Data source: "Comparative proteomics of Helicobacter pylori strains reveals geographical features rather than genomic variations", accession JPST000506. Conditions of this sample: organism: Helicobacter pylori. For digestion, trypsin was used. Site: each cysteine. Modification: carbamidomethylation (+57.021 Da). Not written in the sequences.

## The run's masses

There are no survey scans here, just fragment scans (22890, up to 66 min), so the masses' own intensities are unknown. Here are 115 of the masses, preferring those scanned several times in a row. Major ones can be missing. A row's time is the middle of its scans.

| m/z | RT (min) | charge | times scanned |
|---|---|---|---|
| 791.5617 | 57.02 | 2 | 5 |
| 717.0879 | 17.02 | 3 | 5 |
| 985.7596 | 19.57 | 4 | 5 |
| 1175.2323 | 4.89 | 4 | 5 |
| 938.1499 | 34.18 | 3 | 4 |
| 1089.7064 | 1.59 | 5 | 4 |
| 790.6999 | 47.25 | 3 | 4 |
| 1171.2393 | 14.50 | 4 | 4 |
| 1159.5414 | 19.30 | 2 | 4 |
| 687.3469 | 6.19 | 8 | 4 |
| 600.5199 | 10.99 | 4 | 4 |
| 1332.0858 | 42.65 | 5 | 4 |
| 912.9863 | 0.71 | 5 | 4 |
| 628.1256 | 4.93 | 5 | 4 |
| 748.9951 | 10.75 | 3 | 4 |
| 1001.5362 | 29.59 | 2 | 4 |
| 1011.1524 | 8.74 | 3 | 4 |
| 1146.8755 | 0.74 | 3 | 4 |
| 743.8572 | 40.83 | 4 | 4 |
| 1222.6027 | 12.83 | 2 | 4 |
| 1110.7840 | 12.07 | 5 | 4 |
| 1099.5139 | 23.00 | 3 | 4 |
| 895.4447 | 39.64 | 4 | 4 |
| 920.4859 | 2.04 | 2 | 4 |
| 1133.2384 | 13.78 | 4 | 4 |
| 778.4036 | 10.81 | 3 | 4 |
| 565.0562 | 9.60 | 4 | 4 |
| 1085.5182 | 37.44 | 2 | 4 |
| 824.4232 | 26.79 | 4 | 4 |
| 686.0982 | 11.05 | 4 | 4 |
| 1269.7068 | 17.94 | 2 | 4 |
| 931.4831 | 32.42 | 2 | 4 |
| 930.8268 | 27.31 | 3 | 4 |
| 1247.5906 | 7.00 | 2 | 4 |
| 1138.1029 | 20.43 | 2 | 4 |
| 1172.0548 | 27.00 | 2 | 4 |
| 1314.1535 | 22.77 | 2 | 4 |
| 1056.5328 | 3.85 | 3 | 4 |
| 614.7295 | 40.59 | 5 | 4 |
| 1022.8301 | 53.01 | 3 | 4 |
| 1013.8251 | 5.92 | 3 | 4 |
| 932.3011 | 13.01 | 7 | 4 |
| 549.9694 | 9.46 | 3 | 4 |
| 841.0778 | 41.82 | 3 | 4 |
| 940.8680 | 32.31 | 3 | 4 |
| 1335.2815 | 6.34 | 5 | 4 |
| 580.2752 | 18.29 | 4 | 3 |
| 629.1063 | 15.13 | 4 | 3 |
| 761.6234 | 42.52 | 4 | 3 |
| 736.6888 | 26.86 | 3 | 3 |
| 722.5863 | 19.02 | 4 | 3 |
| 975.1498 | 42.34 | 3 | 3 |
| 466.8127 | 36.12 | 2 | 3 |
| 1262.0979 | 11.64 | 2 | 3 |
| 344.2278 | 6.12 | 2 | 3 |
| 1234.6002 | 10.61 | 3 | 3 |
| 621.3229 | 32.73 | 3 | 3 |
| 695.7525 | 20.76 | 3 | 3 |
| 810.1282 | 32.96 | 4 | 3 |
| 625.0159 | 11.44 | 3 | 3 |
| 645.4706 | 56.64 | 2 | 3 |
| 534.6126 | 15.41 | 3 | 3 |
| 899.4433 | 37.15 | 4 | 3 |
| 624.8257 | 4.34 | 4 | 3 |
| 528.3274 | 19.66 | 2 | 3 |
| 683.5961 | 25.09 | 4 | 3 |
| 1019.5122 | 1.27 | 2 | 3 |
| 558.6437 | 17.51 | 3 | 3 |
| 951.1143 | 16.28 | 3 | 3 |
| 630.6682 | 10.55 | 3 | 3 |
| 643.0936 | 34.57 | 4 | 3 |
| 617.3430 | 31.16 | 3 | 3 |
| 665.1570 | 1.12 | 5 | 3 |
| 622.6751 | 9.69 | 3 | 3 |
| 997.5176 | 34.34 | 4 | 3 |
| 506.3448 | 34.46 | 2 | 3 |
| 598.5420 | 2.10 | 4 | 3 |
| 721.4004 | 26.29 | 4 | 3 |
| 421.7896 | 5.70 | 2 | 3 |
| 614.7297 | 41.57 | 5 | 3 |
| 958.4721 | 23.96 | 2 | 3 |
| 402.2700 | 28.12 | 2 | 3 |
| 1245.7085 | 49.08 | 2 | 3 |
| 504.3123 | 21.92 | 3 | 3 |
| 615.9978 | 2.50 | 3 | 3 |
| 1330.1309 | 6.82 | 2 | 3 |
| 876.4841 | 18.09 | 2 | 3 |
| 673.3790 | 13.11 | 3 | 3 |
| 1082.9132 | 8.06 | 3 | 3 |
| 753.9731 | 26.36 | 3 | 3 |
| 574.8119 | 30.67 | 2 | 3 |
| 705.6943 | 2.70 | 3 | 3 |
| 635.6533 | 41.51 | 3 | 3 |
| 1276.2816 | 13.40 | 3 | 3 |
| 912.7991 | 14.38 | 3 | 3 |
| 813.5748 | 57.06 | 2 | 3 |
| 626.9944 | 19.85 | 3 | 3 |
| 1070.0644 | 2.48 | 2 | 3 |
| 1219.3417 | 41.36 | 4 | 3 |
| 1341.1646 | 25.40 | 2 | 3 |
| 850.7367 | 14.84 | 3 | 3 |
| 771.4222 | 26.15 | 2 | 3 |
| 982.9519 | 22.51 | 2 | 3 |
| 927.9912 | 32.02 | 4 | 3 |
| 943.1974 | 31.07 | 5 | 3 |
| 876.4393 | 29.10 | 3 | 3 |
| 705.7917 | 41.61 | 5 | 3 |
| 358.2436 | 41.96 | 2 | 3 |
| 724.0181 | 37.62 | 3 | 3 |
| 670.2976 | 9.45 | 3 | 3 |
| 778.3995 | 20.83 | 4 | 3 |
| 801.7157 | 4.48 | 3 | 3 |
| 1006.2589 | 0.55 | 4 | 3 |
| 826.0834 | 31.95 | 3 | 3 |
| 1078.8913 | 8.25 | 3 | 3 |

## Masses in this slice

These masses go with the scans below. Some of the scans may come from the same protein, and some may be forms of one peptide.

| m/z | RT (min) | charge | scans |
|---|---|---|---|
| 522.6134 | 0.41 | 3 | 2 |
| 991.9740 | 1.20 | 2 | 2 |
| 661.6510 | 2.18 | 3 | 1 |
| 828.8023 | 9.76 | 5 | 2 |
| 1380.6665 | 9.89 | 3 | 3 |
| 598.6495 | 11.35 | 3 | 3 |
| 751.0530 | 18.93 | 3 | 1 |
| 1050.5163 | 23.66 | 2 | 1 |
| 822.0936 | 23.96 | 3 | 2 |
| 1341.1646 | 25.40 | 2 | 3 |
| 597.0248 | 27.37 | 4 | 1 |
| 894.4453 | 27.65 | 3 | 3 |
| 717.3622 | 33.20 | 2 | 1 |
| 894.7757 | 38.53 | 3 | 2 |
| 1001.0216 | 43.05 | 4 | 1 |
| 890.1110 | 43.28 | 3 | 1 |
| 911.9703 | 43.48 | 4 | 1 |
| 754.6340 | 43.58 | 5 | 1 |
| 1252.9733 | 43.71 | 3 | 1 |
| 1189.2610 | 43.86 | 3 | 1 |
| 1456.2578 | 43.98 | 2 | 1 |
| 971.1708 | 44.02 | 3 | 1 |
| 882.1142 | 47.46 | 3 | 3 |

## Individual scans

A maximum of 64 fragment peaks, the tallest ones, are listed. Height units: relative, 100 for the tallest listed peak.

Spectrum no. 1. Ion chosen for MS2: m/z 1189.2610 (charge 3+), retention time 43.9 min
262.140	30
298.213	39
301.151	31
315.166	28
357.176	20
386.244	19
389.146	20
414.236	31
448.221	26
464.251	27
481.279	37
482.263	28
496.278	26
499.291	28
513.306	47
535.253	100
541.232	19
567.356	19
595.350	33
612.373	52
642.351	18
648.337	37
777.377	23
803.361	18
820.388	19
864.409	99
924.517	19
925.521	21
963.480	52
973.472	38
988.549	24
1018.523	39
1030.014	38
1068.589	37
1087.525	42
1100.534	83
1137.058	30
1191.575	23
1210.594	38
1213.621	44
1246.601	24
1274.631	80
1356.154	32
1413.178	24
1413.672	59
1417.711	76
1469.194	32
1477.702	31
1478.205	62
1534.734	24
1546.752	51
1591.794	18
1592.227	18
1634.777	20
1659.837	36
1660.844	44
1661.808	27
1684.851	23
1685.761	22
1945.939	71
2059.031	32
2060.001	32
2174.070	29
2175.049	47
Best match: VVVSNIENYGAFVDIGNDIEGFLHVSEISWDK, almost certain, 99%
Protein: a variant or close relative of Small ribosomal subunit protein bS1 (rpsA, P56008)
Labelled peaks: 535.25 is y(4) | 864.41 is y(7) | 1100.53 is y(9) | 1274.63 is y(23)(2+) | 1417.71 is y(12) | 1945.94 is y(17) | 1478.21 is y(26)(2+)+i | 1413.67 is y(25)(2+)+i | 963.48 is y(8) | 612.37 is b(6) | 1546.75 is y(13) | 1213.62 is y(10) | 1660.84 is b(16)-NH3 | 1087.53 is y(19)(2+) | 1018.52 is b(9) | 298.21 is b(3) | 1030.01 is y(18)(2+) | 1210.59 is y(21)(2+) | 973.47 is y(17)(2+) | 648.34 is y(5) | 481.28 is b(5)-H2O | 1659.84 is y(14) | 595.35 is b(6)-NH3 | 1469.19 is y(26)-NH3(2+) | 1356.15 is y(24)(2+) | 2059.03 is y(18) | 414.24 is internal VSNI | 301.15 is internal VSN | 1477.70 is y(26)(2+) | 1137.06 is y(20)(2+) | 262.14 is y(2) | 2174.07 is y(19) | 482.26 is b(5)-NH3 | 315.17 is internal SNI | 499.29 is b(5) | 448.22 is y(3) | 1413.18 is y(25)(2+) | 777.38 is y(6) | 389.15 is internal SWD | 357.18 is internal NIE | 1634.78 is y(29)(2+)

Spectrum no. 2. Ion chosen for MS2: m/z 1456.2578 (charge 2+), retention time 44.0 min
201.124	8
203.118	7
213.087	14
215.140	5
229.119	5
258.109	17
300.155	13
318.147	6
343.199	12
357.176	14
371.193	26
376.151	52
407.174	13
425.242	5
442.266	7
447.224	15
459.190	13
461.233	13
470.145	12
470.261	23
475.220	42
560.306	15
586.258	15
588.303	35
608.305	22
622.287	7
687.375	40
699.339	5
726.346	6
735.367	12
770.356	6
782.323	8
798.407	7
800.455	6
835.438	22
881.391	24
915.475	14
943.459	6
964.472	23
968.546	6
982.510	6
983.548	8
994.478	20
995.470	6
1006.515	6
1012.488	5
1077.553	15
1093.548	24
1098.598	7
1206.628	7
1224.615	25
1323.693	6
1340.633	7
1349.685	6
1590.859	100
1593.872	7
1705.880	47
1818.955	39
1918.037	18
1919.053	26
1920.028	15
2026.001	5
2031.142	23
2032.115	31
Best match: FMQPDYVLVIDPGLVFIENIFANEK, almost certain, 99%
Protein: Pyruvate ferredoxin oxidoreductase (porG, O30648)
Labelled peaks: 1590.86 is y(14) | 376.15 is internal PDY | 1705.88 is y(15) | 475.22 is internal PDYV | 687.38 is internal PDYVLV | 1818.96 is y(16) | 588.30 is internal PDYVL | 1919.05 is y(17)+i | 1224.62 is y(10) | 1093.55 is b(9) | 881.39 is b(7) | 2031.14 is y(18) | 470.26 is internal IENI | 964.47 is y(8) | 835.44 is y(7) | 608.31 is y(5) | 994.48 is b(8) | 1918.04 is y(17) | 1077.55 is y(9) | 213.09 is internal PD | 357.18 is internal IEN | 461.23 is y(4) | 407.17 is b(3) | 201.12 is internal ID-CO | 782.32 is b(6) | 1206.63 is b(10) | 1323.69 is y(11) | 425.24 is internal VIDP | 229.12 is internal ID

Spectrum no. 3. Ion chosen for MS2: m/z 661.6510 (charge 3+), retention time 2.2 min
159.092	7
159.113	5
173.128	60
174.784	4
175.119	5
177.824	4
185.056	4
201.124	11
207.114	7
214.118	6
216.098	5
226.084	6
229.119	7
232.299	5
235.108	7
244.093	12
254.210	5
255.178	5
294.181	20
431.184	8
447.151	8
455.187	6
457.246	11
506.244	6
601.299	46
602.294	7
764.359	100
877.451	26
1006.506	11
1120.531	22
Best match: SLDDFSVVNEIYGSYFK, almost certain, 99%
Protein: a variant or close relative of RidA family protein (DB721_04200, A0A293SER6)
Labelled peaks: 764.36 is b(7) | 173.13 is a(2) | 601.30 is y(5) | 877.45 is y(7) | 1120.53 is y(9) | 294.18 is y(2) | 244.09 is internal NE | 1006.51 is y(8) | 201.12 is b(2) | 457.25 is y(3) | 431.18 is b(4) | 235.11 is internal FS | 207.11 is internal FS-CO | 229.12 is internal LD | 214.12 is internal VN | 226.08 is internal NE-H2O | 216.10 is internal NE-CO

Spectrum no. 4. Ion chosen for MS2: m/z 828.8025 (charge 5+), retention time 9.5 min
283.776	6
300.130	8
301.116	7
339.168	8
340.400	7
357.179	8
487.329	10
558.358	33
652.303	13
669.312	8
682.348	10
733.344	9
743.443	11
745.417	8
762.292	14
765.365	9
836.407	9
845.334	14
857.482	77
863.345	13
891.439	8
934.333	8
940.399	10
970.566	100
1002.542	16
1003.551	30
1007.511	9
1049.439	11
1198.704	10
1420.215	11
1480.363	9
Best match: N(deam)GASGTSDATGQNGQTYSQSAIQYLQGQQNILNNAANLLK, about even, 60% / anything else, about even, 40%
Protein: Adhesin (alpA, A0PAQ8), if the peptide is right
Labelled peaks: 970.57 is y(9) | 857.48 is y(8) | 558.36 is y(5) | 845.33 is b(10)-H2O | 762.29 is b(9) | 863.35 is b(10) | 743.44 is y(7) | 487.33 is y(4) | 300.13 is internal GQN

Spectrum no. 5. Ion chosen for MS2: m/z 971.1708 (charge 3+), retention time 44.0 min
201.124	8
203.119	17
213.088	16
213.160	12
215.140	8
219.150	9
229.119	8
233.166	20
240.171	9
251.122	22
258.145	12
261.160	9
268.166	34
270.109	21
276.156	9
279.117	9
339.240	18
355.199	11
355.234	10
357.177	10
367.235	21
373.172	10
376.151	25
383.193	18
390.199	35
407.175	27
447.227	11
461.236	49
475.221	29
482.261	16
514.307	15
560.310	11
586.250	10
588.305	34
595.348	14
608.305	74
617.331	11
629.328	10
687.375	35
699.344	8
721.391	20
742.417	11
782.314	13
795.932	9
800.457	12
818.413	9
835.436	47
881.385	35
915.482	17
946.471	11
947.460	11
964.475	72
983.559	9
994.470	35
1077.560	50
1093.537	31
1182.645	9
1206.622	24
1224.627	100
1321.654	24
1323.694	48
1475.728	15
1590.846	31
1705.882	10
The same neutral mass as scan 2, at another charge and at about the same time. The peaks in common include that scan's y(5), y(7), y(8), y(9), y(10), y(11), y(14) and y(15).
Best match: FMQPDYVLVIDPGLVFIENIFANEK, almost certain, 99%
Protein: Pyruvate ferredoxin oxidoreductase (porG, O30648)
Labelled peaks: 1224.63 is y(10) | 608.31 is y(5) | 964.48 is y(8) | 1077.56 is y(9) | 461.24 is y(4) | 1323.69 is y(11) | 835.44 is y(7) | 994.47 is b(8) | 390.20 is y(3) | 687.38 is internal PDYVLV | 881.39 is b(7) | 268.17 is internal PGL | 588.31 is internal PDYVL | 1093.54 is b(9) | 1590.85 is y(14) | 475.22 is internal PDYV | 407.18 is b(3) | 376.15 is internal PDY | 1206.62 is b(10) | 1321.65 is b(11) | 251.12 is a(2) | 367.24 is internal PGLV | 270.11 is internal DPG | 233.17 is internal FI-CO | 721.39 is y(6) | 383.19 is internal IDPG | 213.09 is internal PD | 514.31 is internal PGLVF | 1475.73 is b(13) | 782.31 is b(6) | 258.15 is y(2)-H2O | 213.16 is internal VL | 946.47 is y(8)-H2O | 357.18 is internal IEN | 1705.88 is y(15) | 373.17 is y(3)-NH3 | 276.16 is y(2) | 818.41 is y(7)-NH3 | 279.12 is b(2) | 261.16 is internal FI | 795.93 is y(14)(2+) | 229.12 is internal ID | 201.12 is internal ID-CO

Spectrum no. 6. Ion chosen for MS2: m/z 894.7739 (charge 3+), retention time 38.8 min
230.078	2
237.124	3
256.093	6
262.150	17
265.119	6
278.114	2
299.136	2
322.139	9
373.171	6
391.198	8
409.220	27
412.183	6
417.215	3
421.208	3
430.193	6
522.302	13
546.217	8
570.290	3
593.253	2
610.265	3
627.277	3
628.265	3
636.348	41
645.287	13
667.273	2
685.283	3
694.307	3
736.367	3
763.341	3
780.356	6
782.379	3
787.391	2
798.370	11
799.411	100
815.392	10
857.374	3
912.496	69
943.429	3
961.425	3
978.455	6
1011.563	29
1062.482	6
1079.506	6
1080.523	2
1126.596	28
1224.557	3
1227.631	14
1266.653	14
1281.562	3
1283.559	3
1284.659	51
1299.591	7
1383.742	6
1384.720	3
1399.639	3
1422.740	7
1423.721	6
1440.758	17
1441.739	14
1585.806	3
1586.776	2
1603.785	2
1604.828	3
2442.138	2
Best match: STQNS(fo)VGLYTYGVGTDVLYNIFSR, highly likely, 85% / anything else, less likely, 15%
Protein: a variant or close relative of Adhesin (alpA, A0PAQ8)
Labelled peaks: 799.41 is y(6) | 912.50 is y(7) | 1284.66 is y(11) | 636.35 is y(5) | 1011.56 is y(8) | 1126.60 is y(9) | 409.22 is y(3) | 1440.76 is y(13) | 262.15 is y(2) | 1227.63 is y(10) | 1266.65 is y(11)-H2O | 522.30 is y(4) | 645.29 is b(6) | 798.37 is b(8)-NH3 | 815.39 is b(8) | 322.14 is internal TYG | 546.22 is b(5) | 391.20 is y(6)-H2O(2+) | 1299.59 is b(12) | 1422.74 is y(13)-H2O | 978.46 is b(9) | 1383.74 is y(12) | 373.17 is internal VGTD | 1062.48 is b(10)-NH3 | 265.12 is internal YT | 1079.51 is b(10) | 1423.72 is y(13)-NH3 | 237.12 is internal YT-CO | 421.21 is internal TYGV | 1585.81 is y(14)-H2O | 627.28 is b(6)-H2O | 685.28 is b(7)-NH3 | 1281.56 is b(12)-H2O | 628.27 is b(6)-NH3 | 1224.56 is b(11)-H2O | 782.38 is y(6)-NH3 | 961.43 is b(9)-NH3 | 299.14 is b(3)-H2O | 787.39 is a(8) | 278.11 is internal YN | 1586.78 is y(14)-NH3 | 230.08 is internal NS(fo)

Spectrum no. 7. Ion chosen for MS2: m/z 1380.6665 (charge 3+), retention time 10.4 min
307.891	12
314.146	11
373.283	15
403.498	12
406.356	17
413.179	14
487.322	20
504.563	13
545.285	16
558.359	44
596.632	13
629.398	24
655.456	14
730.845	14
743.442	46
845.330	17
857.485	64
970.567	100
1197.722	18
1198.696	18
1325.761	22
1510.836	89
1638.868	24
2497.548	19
Best match: N(deam)GASGTSDATGQNGQTYSQSAIQYLQGQQNILNNAANLLK, about even, 55% / NGASGTSDATGQN(deam)GQTYSQSAIQYLQGQQNILNNAANLLK, less likely, 25% / anything else, less likely, 20%
Protein: Adhesin (alpA, A0PAQ8), if the peptide is right
Labelled peaks, assuming the first: 970.57 is y(9) | 1510.84 is y(14) | 857.49 is y(8) | 743.44 is y(7) | 558.36 is y(5) | 629.40 is y(6) | 1638.87 is y(15) | 1325.76 is y(12) | 487.32 is y(4) | 845.33 is b(10)-H2O | 373.28 is y(3) | 314.15 is internal QGQ

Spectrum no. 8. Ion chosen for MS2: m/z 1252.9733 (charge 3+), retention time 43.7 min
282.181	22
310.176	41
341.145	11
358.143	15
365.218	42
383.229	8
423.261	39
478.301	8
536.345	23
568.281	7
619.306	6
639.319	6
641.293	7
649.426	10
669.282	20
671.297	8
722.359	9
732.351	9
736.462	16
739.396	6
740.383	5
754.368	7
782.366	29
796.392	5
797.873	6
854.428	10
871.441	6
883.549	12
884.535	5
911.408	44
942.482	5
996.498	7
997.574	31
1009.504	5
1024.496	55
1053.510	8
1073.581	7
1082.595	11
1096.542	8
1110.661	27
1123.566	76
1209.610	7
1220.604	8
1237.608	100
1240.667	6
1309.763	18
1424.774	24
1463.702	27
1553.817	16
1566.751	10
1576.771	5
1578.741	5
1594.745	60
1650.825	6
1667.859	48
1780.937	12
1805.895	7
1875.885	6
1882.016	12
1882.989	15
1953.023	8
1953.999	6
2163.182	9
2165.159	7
Best match: DLSSEHIEIVNPEMPLATINEDAQLNFSLIIYK, almost certain, 99%
Protein: a variant or close relative of DNA-directed RNA polymerase subunit alpha (rpoA, P56001)
Labelled peaks: 1237.61 is b(11) | 1123.57 is b(10) | 1594.75 is b(14) | 1024.50 is b(9) | 1667.86 is y(14) | 911.41 is b(8) | 310.18 is y(2) | 423.26 is y(3) | 997.57 is y(8) | 782.37 is b(7) | 1110.66 is y(9) | 1463.70 is b(13) | 1424.77 is y(12) | 536.35 is y(4) | 282.18 is internal PLA | 669.28 is b(6) | 1309.76 is y(11) | 736.46 is y(6) | 1553.82 is y(13) | 358.14 is internal PEM | 1780.94 is y(15) | 1882.02 is y(16) | 341.15 is internal NPE | 1566.75 is a(14) | 649.43 is y(5) | 2163.18 is y(19) | 732.35 is b(13)(2+) | 1953.02 is y(17) | 383.23 is internal PLAT | 1073.58 is y(19)-NH3(2+) | 1209.61 is a(11) | 641.29 is a(6) | 996.50 is a(9) | 754.37 is a(7) | 568.28 is internal PEMPL | 1805.90 is b(32)(2+) | 797.87 is b(14)(2+) | 1650.83 is y(14)-NH3 | 639.32 is internal PEMPLA | 619.31 is b(11)(2+)

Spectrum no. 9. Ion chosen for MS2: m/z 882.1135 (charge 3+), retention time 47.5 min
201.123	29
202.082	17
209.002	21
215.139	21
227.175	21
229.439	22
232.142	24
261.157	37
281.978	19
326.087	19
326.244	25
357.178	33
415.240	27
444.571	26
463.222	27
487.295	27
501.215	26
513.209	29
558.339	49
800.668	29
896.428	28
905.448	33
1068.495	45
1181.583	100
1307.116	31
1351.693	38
Best match: EFNSAVFTGLVQGIIDQSQSVYNK, about even, 60% / anything else, about even, 40%
Protein: Adhesin (alpA, A0PAQ8), if the peptide is right
Labelled peaks: 1181.58 is y(10) | 1068.50 is y(9) | 1351.69 is y(12) | 261.16 is y(2) | 357.18 is internal IDQ | 896.43 is b(8)

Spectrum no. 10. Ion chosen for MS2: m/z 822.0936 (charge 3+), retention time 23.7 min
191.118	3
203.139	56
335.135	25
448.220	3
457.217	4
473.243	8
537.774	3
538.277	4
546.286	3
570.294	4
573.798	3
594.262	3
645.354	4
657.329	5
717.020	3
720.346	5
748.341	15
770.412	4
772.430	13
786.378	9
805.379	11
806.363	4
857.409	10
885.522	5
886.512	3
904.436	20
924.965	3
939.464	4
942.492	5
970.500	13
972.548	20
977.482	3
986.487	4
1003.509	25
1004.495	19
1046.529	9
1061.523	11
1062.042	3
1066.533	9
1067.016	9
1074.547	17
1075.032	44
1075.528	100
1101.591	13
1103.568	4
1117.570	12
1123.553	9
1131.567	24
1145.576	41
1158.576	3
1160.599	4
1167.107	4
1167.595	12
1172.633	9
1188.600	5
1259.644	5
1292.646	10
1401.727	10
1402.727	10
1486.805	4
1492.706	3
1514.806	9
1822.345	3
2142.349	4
Best match: NGYLYHGVVAAFAESLRENGIAL, almost certain, 99%
Protein: Large ribosomal subunit protein uL18 (rplR, P56043)
Labelled peaks: 1075.53 is b(20)(2+)+i | 203.14 is y(2) | 1075.03 is b(20)(2+) | 1145.58 is b(11) | 335.14 is b(3) | 1003.51 is b(9) | 1131.57 is b(21)(2+) | 972.55 is y(9) | 904.44 is b(8) | 1074.55 is b(10) | 748.34 is b(6) | 772.43 is y(7) | 1101.59 is y(10) | 1292.65 is b(12) | 1172.63 is y(11) | 1046.53 is b(19)(2+) | 1066.53 is b(20)-NH3(2+) | 885.52 is y(8) | 720.35 is a(6) | 538.28 is b(10)(2+)+i | 986.49 is b(9)-NH3 | 457.22 is internal YHGV | 1167.11 is b(22)(2+) | 448.22 is b(4) | 594.26 is b(5)-NH3 | 924.97 is b(17)(2+) | 1158.58 is b(22)-NH3(2+) | 1492.71 is b(14) | 537.77 is b(10)(2+)

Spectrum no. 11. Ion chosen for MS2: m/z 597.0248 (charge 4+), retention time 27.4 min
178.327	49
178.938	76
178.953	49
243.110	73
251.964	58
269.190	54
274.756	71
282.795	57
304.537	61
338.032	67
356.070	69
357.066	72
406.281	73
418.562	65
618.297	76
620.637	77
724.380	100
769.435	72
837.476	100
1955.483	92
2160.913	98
Best match: not identified

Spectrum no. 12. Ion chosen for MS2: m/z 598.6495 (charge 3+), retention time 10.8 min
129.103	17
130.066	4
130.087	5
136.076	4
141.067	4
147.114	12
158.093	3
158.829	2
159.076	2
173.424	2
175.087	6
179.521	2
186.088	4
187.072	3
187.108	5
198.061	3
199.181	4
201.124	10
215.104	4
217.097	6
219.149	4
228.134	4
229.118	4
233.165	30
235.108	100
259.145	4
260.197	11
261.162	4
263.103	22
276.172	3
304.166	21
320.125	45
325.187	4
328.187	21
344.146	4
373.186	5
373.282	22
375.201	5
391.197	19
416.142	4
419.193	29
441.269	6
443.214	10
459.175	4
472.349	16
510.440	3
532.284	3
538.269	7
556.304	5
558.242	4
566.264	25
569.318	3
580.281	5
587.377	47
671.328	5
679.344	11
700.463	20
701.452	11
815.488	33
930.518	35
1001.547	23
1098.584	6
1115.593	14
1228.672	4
Best match: DFDVFINADGIDVLIK, highly likely, 90%
Protein: a variant or close relative of Small ribosomal subunit protein bS1 (rpsA, P56008)
Labelled peaks: 235.11 is a(2) | 587.38 is y(5) | 263.10 is b(2) | 373.28 is y(3) | 328.19 is internal IDV | 700.46 is y(6) | 129.10 is y(1)-H2O | 472.35 is y(4) | 147.11 is y(1) | 260.20 is y(2) | 441.27 is internal IDVL | 130.09 is y(1)-NH3 | 375.20 is internal FIN

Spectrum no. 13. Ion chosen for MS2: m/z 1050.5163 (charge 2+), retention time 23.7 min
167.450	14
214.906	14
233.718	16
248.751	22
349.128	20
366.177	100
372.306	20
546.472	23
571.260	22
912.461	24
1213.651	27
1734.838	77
Best match: DLHPFLTYMAFFNENLK, about even, 60% / anything else, about even, 40%
Protein: HrgA protein (HGK51_04165, A0ABD7CCY7), if the peptide is right
Labelled peaks: 366.18 is b(3) | 1734.84 is y(14)

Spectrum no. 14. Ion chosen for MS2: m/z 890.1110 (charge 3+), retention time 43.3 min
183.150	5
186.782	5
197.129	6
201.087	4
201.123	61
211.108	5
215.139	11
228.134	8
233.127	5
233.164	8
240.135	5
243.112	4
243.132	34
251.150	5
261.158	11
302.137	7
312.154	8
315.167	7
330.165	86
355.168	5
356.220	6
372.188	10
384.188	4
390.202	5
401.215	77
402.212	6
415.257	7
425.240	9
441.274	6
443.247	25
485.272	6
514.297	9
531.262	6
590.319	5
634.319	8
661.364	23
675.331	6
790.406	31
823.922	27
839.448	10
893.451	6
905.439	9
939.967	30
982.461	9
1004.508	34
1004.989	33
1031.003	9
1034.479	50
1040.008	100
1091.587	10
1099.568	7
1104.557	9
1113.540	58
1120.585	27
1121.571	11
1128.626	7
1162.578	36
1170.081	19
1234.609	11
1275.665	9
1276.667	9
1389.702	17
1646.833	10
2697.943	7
Best match: SLELFAETMGSLNLKEDEFLPER, almost certain, 99%
Protein: Zinc protease PqqE (pqqE, O25656)
Labelled peaks: 1040.01 is y(18)(2+) | 330.17 is b(3) | 401.22 is y(3) | 201.12 is b(2) | 1113.54 is y(19)(2+) | 1034.48 is y(8) | 1162.58 is y(9) | 243.13 is internal LE | 790.41 is b(7) | 939.97 is b(17)(2+) | 823.92 is y(14)(2+) | 443.25 is b(4) | 661.36 is b(6) | 1170.08 is y(20)(2+) | 1389.70 is y(11) | 215.14 is internal LE-CO | 261.16 is internal LF | 1234.61 is y(21)(2+) | 1646.83 is y(14) | 372.19 is internal GSLN | 905.44 is y(7) | 1276.67 is y(10)+i | 514.30 is y(4) | 1031.00 is y(18)-H2O(2+) | 1275.67 is y(10) | 425.24 is b(4)-H2O | 228.13 is internal LN | 312.15 is b(3)-H2O | 233.16 is internal LF-CO | 415.26 is a(4) | 302.14 is internal AET | 315.17 is internal SLN | 356.22 is internal LEL | 485.27 is internal NLKE | 390.20 is internal ELF | 590.32 is b(5) | 201.09 is internal AE | 384.19 is y(3)-NH3

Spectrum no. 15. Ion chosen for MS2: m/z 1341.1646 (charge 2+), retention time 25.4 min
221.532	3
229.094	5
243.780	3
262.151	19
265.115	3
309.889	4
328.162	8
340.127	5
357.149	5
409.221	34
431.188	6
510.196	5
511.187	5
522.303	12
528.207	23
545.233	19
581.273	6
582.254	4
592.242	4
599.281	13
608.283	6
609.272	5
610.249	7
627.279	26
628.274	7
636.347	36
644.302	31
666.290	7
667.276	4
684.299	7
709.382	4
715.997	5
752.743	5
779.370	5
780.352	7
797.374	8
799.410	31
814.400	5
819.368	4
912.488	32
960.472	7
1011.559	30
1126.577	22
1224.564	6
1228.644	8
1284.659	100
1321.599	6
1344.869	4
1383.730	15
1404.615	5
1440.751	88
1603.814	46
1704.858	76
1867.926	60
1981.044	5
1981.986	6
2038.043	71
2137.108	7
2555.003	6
Best match: STQNNVGLYTYGVGTDVLYNIFSR, almost certain, 99%
Protein: Adhesin (alpA, A0PAQ8)
Labelled peaks: 1284.66 is y(11) | 1440.75 is y(13) | 1704.86 is y(15) | 2038.04 is y(18) | 1867.93 is y(16) | 1603.81 is y(14) | 636.35 is y(5) | 409.22 is y(3) | 912.49 is y(7) | 644.30 is b(6) | 799.41 is y(6) | 1011.56 is y(8) | 627.28 is b(6)-NH3 | 528.21 is b(5)-NH3 | 545.23 is b(5) | 262.15 is y(2) | 1383.73 is y(12) | 522.30 is y(4) | 797.37 is b(8)-NH3 | 328.16 is internal NNV | 684.30 is b(7)-NH3 | 2137.11 is y(19) | 1224.56 is b(11)-NH3 | 431.19 is b(4) | 814.40 is b(8) | 229.09 is internal NN | 357.15 is internal QNN

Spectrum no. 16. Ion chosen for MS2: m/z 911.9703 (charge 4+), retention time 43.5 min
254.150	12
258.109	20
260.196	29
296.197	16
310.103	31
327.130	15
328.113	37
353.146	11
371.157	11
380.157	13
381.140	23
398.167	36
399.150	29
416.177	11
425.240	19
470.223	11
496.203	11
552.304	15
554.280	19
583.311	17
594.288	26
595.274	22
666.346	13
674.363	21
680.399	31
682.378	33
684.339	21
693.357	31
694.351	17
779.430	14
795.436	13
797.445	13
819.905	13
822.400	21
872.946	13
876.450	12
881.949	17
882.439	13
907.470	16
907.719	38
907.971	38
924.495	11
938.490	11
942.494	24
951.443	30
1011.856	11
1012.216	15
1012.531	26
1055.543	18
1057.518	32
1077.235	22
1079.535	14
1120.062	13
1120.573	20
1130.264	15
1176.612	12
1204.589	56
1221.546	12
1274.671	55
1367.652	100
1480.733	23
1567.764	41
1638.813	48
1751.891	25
Best match: no reliable match

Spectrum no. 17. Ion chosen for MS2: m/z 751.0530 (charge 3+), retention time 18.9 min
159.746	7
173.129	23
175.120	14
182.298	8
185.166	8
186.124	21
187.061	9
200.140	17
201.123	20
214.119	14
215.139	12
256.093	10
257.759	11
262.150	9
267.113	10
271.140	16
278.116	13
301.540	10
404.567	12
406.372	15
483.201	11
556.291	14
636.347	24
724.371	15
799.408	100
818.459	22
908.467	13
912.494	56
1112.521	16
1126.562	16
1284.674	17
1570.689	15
Against scan 15, the neutral mass is about 430.18 Da lighter. Shared peaks include that scan's y(2), y(5), y(6), y(7) and y(11). Shifted by that mass: scan 15's b(6) to 214.12 (b(2) here).
Best match: NVGLYTYGVGTDVLYNIFSR, highly likely, 90%
Protein: Adhesin (alpA, A0PAQ8)
Labelled peaks: 799.41 is y(6) | 912.49 is y(7) | 636.35 is y(5) | 186.12 is a(2) | 1284.67 is y(11) | 271.14 is b(3) | 214.12 is b(2) | 175.12 is y(1) | 278.12 is internal YN | 262.15 is y(2)

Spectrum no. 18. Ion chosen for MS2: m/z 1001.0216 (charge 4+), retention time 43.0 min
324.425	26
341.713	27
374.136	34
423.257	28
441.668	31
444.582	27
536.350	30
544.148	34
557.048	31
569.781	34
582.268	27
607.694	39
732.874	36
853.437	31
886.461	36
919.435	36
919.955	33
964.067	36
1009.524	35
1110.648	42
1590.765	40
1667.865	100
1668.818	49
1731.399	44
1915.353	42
Best match: ARDLSSEHIEIVNPEM(ox)PLATINEDAQLNFSLIIYK isolated at M+1, about even, 45% / ARDLSSEHIEIVNLEMPLATINEDAQLNFSLIIYK isolated at M+1, less likely, 10% / anything else, about even, 45%
More than one sequence is compatible with the scan.
Protein: a variant or close relative of DNA-directed RNA polymerase subunit alpha (rpoA, P56001), if the peptide is right
Labelled peaks, assuming the first: 1667.87 is y(14) | 1110.65 is y(9) | 732.87 is b(13)(2+) | 919.44 is b(16)(2+) | 1009.52 is b(9) | 569.78 is b(10)(2+) | 374.14 is internal PEM(ox) | 536.35 is y(4) | 423.26 is y(3)

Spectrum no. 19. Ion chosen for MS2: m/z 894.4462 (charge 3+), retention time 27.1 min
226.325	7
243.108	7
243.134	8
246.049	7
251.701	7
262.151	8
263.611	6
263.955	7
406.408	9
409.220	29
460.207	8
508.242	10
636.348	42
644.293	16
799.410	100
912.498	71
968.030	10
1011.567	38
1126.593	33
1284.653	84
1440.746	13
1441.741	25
The same neutral mass as scan 15, at another charge, but 2 min later. The peaks in common include scan 15's y(2), y(3), y(5), y(6), y(7), y(8), y(11) and y(13).
Best match: STQNNVGLYTYGVGTDVLYNIFSR, highly likely, 90%
Protein: Adhesin (alpA, A0PAQ8)
Labelled peaks: 799.41 is y(6) | 1284.65 is y(11) | 912.50 is y(7) | 636.35 is y(5) | 1011.57 is y(8) | 1126.59 is y(9) | 409.22 is y(3) | 644.29 is b(6) | 1440.75 is y(13) | 262.15 is y(2) | 243.11 is internal QN

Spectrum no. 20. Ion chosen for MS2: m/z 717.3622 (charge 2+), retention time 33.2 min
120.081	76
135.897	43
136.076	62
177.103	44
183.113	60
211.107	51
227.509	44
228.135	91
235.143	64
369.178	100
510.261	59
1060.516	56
Best match: no confident match

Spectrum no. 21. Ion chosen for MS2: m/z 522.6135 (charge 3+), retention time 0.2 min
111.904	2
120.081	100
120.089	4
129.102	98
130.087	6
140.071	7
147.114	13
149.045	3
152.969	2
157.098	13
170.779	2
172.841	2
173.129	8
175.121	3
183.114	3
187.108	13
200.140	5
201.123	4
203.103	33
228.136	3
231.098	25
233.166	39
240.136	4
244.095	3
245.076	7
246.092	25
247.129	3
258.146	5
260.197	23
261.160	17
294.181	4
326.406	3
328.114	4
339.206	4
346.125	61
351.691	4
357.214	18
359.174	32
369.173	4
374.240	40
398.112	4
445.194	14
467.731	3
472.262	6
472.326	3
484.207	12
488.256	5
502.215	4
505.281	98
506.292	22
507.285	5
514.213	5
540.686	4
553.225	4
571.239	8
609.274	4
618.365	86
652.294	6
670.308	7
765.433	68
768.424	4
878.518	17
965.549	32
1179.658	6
Best match: GVTEDVSLFIMNLK, almost certain, 99%
Protein: DNA-directed RNA polymerase subunit alpha (rpoA, P56001)
Labelled peaks: 120.08 is imm(F) | 505.28 is y(4) | 129.10 is a(2) | 618.37 is y(5) | 765.43 is y(6) | 346.13 is internal TED | 374.24 is y(3) | 233.17 is internal LF-CO | 203.10 is internal TE-CO | 359.17 is internal IMN | 965.55 is y(8) | 231.10 is internal TE | 246.09 is internal MN | 260.20 is y(2) | 357.21 is y(3)-NH3 | 878.52 is y(7) | 261.16 is internal LF | 445.19 is internal VTED | 187.11 is internal VS | 147.11 is y(1) | 157.10 is b(2) | 484.21 is b(5)-H2O | 173.13 is internal VT-CO | 245.08 is internal ED | 670.31 is b(7)-H2O | 130.09 is y(1)-NH3 | 472.26 is internal IMNL | 200.14 is internal NL-CO | 488.26 is y(4)-NH3 | 258.15 is b(3) | 201.12 is internal VT | 502.22 is b(5) | 369.17 is b(4)-H2O | 240.14 is b(3)-H2O | 328.11 is internal TED-H2O | 228.14 is internal NL | 183.11 is internal VT-H2O

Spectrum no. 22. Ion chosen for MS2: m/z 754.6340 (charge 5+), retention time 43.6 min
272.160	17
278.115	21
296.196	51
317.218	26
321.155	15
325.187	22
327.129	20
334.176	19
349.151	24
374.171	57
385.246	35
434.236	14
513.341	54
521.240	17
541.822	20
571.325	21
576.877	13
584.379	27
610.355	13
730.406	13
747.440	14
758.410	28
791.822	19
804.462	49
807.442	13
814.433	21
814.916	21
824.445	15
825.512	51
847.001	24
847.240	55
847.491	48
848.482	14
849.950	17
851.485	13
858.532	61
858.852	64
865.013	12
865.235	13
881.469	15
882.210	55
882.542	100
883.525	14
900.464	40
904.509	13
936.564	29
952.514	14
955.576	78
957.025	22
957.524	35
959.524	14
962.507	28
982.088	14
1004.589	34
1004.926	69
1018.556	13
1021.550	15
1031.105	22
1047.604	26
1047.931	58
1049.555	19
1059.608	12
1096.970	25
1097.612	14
Best match: ISLAPFEFGYAVTLAHPIRRLLLLSSVGYAPVGLK, highly likely, 90%
Protein: DNA-directed RNA polymerase subunit alpha (rpoA, P56001)
Labelled peaks: 882.54 is y(25)(3+)+i | 955.58 is y(27)(3+) | 1004.93 is y(28)(3+)+i | 858.53 is y(24)(3+) | 1047.93 is y(29)(3+)+i | 374.17 is internal PFE | 882.21 is y(25)(3+) | 513.34 is y(5) | 296.20 is b(3)-H2O | 825.51 is y(23)(3+) | 804.46 is y(8) | 385.25 is b(4) | 1004.59 is y(28)(3+) | 936.56 is y(26)(3+) | 962.51 is b(9) | 758.41 is b(7) | 584.38 is y(6) | 317.22 is y(3) | 1047.60 is y(29)(3+) | 325.19 is internal APVG | 334.18 is internal YAV | 791.82 is y(22)(3+) | 272.16 is internal SLA | 521.24 is internal PFEF | 747.44 is y(7) | 730.41 is y(7)-NH3

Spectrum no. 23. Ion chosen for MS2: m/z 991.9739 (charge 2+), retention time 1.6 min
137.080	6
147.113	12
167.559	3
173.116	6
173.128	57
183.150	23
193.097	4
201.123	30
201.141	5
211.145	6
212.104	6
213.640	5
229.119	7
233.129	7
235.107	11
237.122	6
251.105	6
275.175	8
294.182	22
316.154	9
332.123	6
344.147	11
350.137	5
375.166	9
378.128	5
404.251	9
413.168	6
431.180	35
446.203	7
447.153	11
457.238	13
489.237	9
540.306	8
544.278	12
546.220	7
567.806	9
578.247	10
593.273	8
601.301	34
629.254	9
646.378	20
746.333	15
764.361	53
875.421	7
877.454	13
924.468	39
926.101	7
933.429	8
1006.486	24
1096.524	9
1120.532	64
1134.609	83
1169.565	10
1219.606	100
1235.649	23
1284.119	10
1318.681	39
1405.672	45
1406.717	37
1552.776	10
The same neutral mass as scan 3, at another charge. Recurring here: that scan's b(4), b(7), y(2), y(3), y(5), y(7), y(8) and y(9).
Best match: SLDDFSVVNEIYGSYFK, almost certain, 99%
Protein: a variant or close relative of RidA family protein (DB721_04200, A0A293SER6)
Labelled peaks: 1219.61 is b(11) | 1120.53 is y(9) | 173.13 is a(2) | 764.36 is b(7) | 1318.68 is y(11) | 431.18 is b(4) | 601.30 is y(5) | 201.12 is b(2) | 1006.49 is y(8) | 294.18 is y(2) | 746.33 is b(7)-H2O | 877.45 is y(7) | 457.24 is y(3) | 544.28 is y(4) | 147.11 is y(1) | 235.11 is internal FS | 344.15 is internal LDD | 1552.78 is y(13) | 578.25 is b(5) | 316.15 is b(3) | 229.12 is internal LD | 413.17 is b(4)-H2O | 332.12 is internal DFS-H2O | 251.11 is internal SY | 350.14 is internal DFS

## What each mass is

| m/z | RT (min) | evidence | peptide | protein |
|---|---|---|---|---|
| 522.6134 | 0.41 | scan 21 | GVTEDVSLFIMNLK | rpoA |
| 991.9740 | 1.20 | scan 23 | SLDDFSVVNEIYGSYFK | a variant or close relative of RidA family protein (A0A293SER6) |
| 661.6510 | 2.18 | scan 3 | SLDDFSVVNEIYGSYFK | a variant or close relative of RidA family protein (A0A293SER6) |
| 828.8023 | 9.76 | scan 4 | N(deam)GASGTSDATGQNGQTYSQSAIQYLQGQQNILNNAANLLK (uncertain) | alpA, if the peptide is right |
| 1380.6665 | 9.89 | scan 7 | N(deam)GASGTSDATGQNGQTYSQSAIQYLQGQQNILNNAANLLK (uncertain) | alpA, if the peptide is right |
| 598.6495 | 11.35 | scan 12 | DFDVFINADGIDVLIK | a variant or close relative of rpsA |
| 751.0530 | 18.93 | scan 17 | NVGLYTYGVGTDVLYNIFSR | alpA |
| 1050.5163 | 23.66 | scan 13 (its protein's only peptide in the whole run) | DLHPFLTYMAFFNENLK (uncertain) | HrgA protein (A0ABD7CCY7), if the peptide is right (rests on one peptide) |
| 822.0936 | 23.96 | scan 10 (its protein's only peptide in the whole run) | NGYLYHGVVAAFAESLRENGIAL | rplR (rests on one peptide) |
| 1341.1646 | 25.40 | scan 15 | STQNNVGLYTYGVGTDVLYNIFSR | alpA |
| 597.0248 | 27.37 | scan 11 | not assigned | - |
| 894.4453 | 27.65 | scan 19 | STQNNVGLYTYGVGTDVLYNIFSR | alpA |
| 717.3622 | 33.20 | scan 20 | not assigned | - |
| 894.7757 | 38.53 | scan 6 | STQNS(fo)VGLYTYGVGTDVLYNIFSR | a variant or close relative of alpA |
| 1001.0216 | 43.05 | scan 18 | ARDLSSEHIEIVNPEM(ox)PLATINEDAQLNFSLIIYK isolated at M+1 (only a guess) | a variant or close relative of rpoA, if the peptide is right |
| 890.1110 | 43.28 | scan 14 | SLELFAETMGSLNLKEDEFLPER | pqqE |
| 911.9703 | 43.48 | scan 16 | not assigned | - |
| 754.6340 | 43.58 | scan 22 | ISLAPFEFGYAVTLAHPIRRLLLLSSVGYAPVGLK | rpoA |
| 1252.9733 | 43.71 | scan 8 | DLSSEHIEIVNPEMPLATINEDAQLNFSLIIYK | a variant or close relative of rpoA |
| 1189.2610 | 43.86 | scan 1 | VVVSNIENYGAFVDIGNDIEGFLHVSEISWDK | a variant or close relative of rpsA |
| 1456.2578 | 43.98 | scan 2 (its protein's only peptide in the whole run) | FMQPDYVLVIDPGLVFIENIFANEK | porG (rests on one peptide) |
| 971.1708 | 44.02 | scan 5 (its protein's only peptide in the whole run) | FMQPDYVLVIDPGLVFIENIFANEK | porG (rests on one peptide) |
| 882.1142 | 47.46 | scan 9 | EFNSAVFTGLVQGIIDQSQSVYNK (uncertain) | alpA, if the peptide is right |

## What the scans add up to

- Scans 1 and 12: 2 peptides of Small ribosomal subunit protein bS1 (rpsA, P56008) or of its close relatives.
- Scans 6, 15, 17 and 19: 3 peptides of Adhesin (alpA, A0PAQ8) or of its close relatives. Scans 4, 7 and 9 may belong here too.
- Scans 8, 21 and 22: 3 peptides of DNA-directed RNA polymerase subunit alpha (rpoA, P56001) or of its close relatives. Scan 18 may belong here too.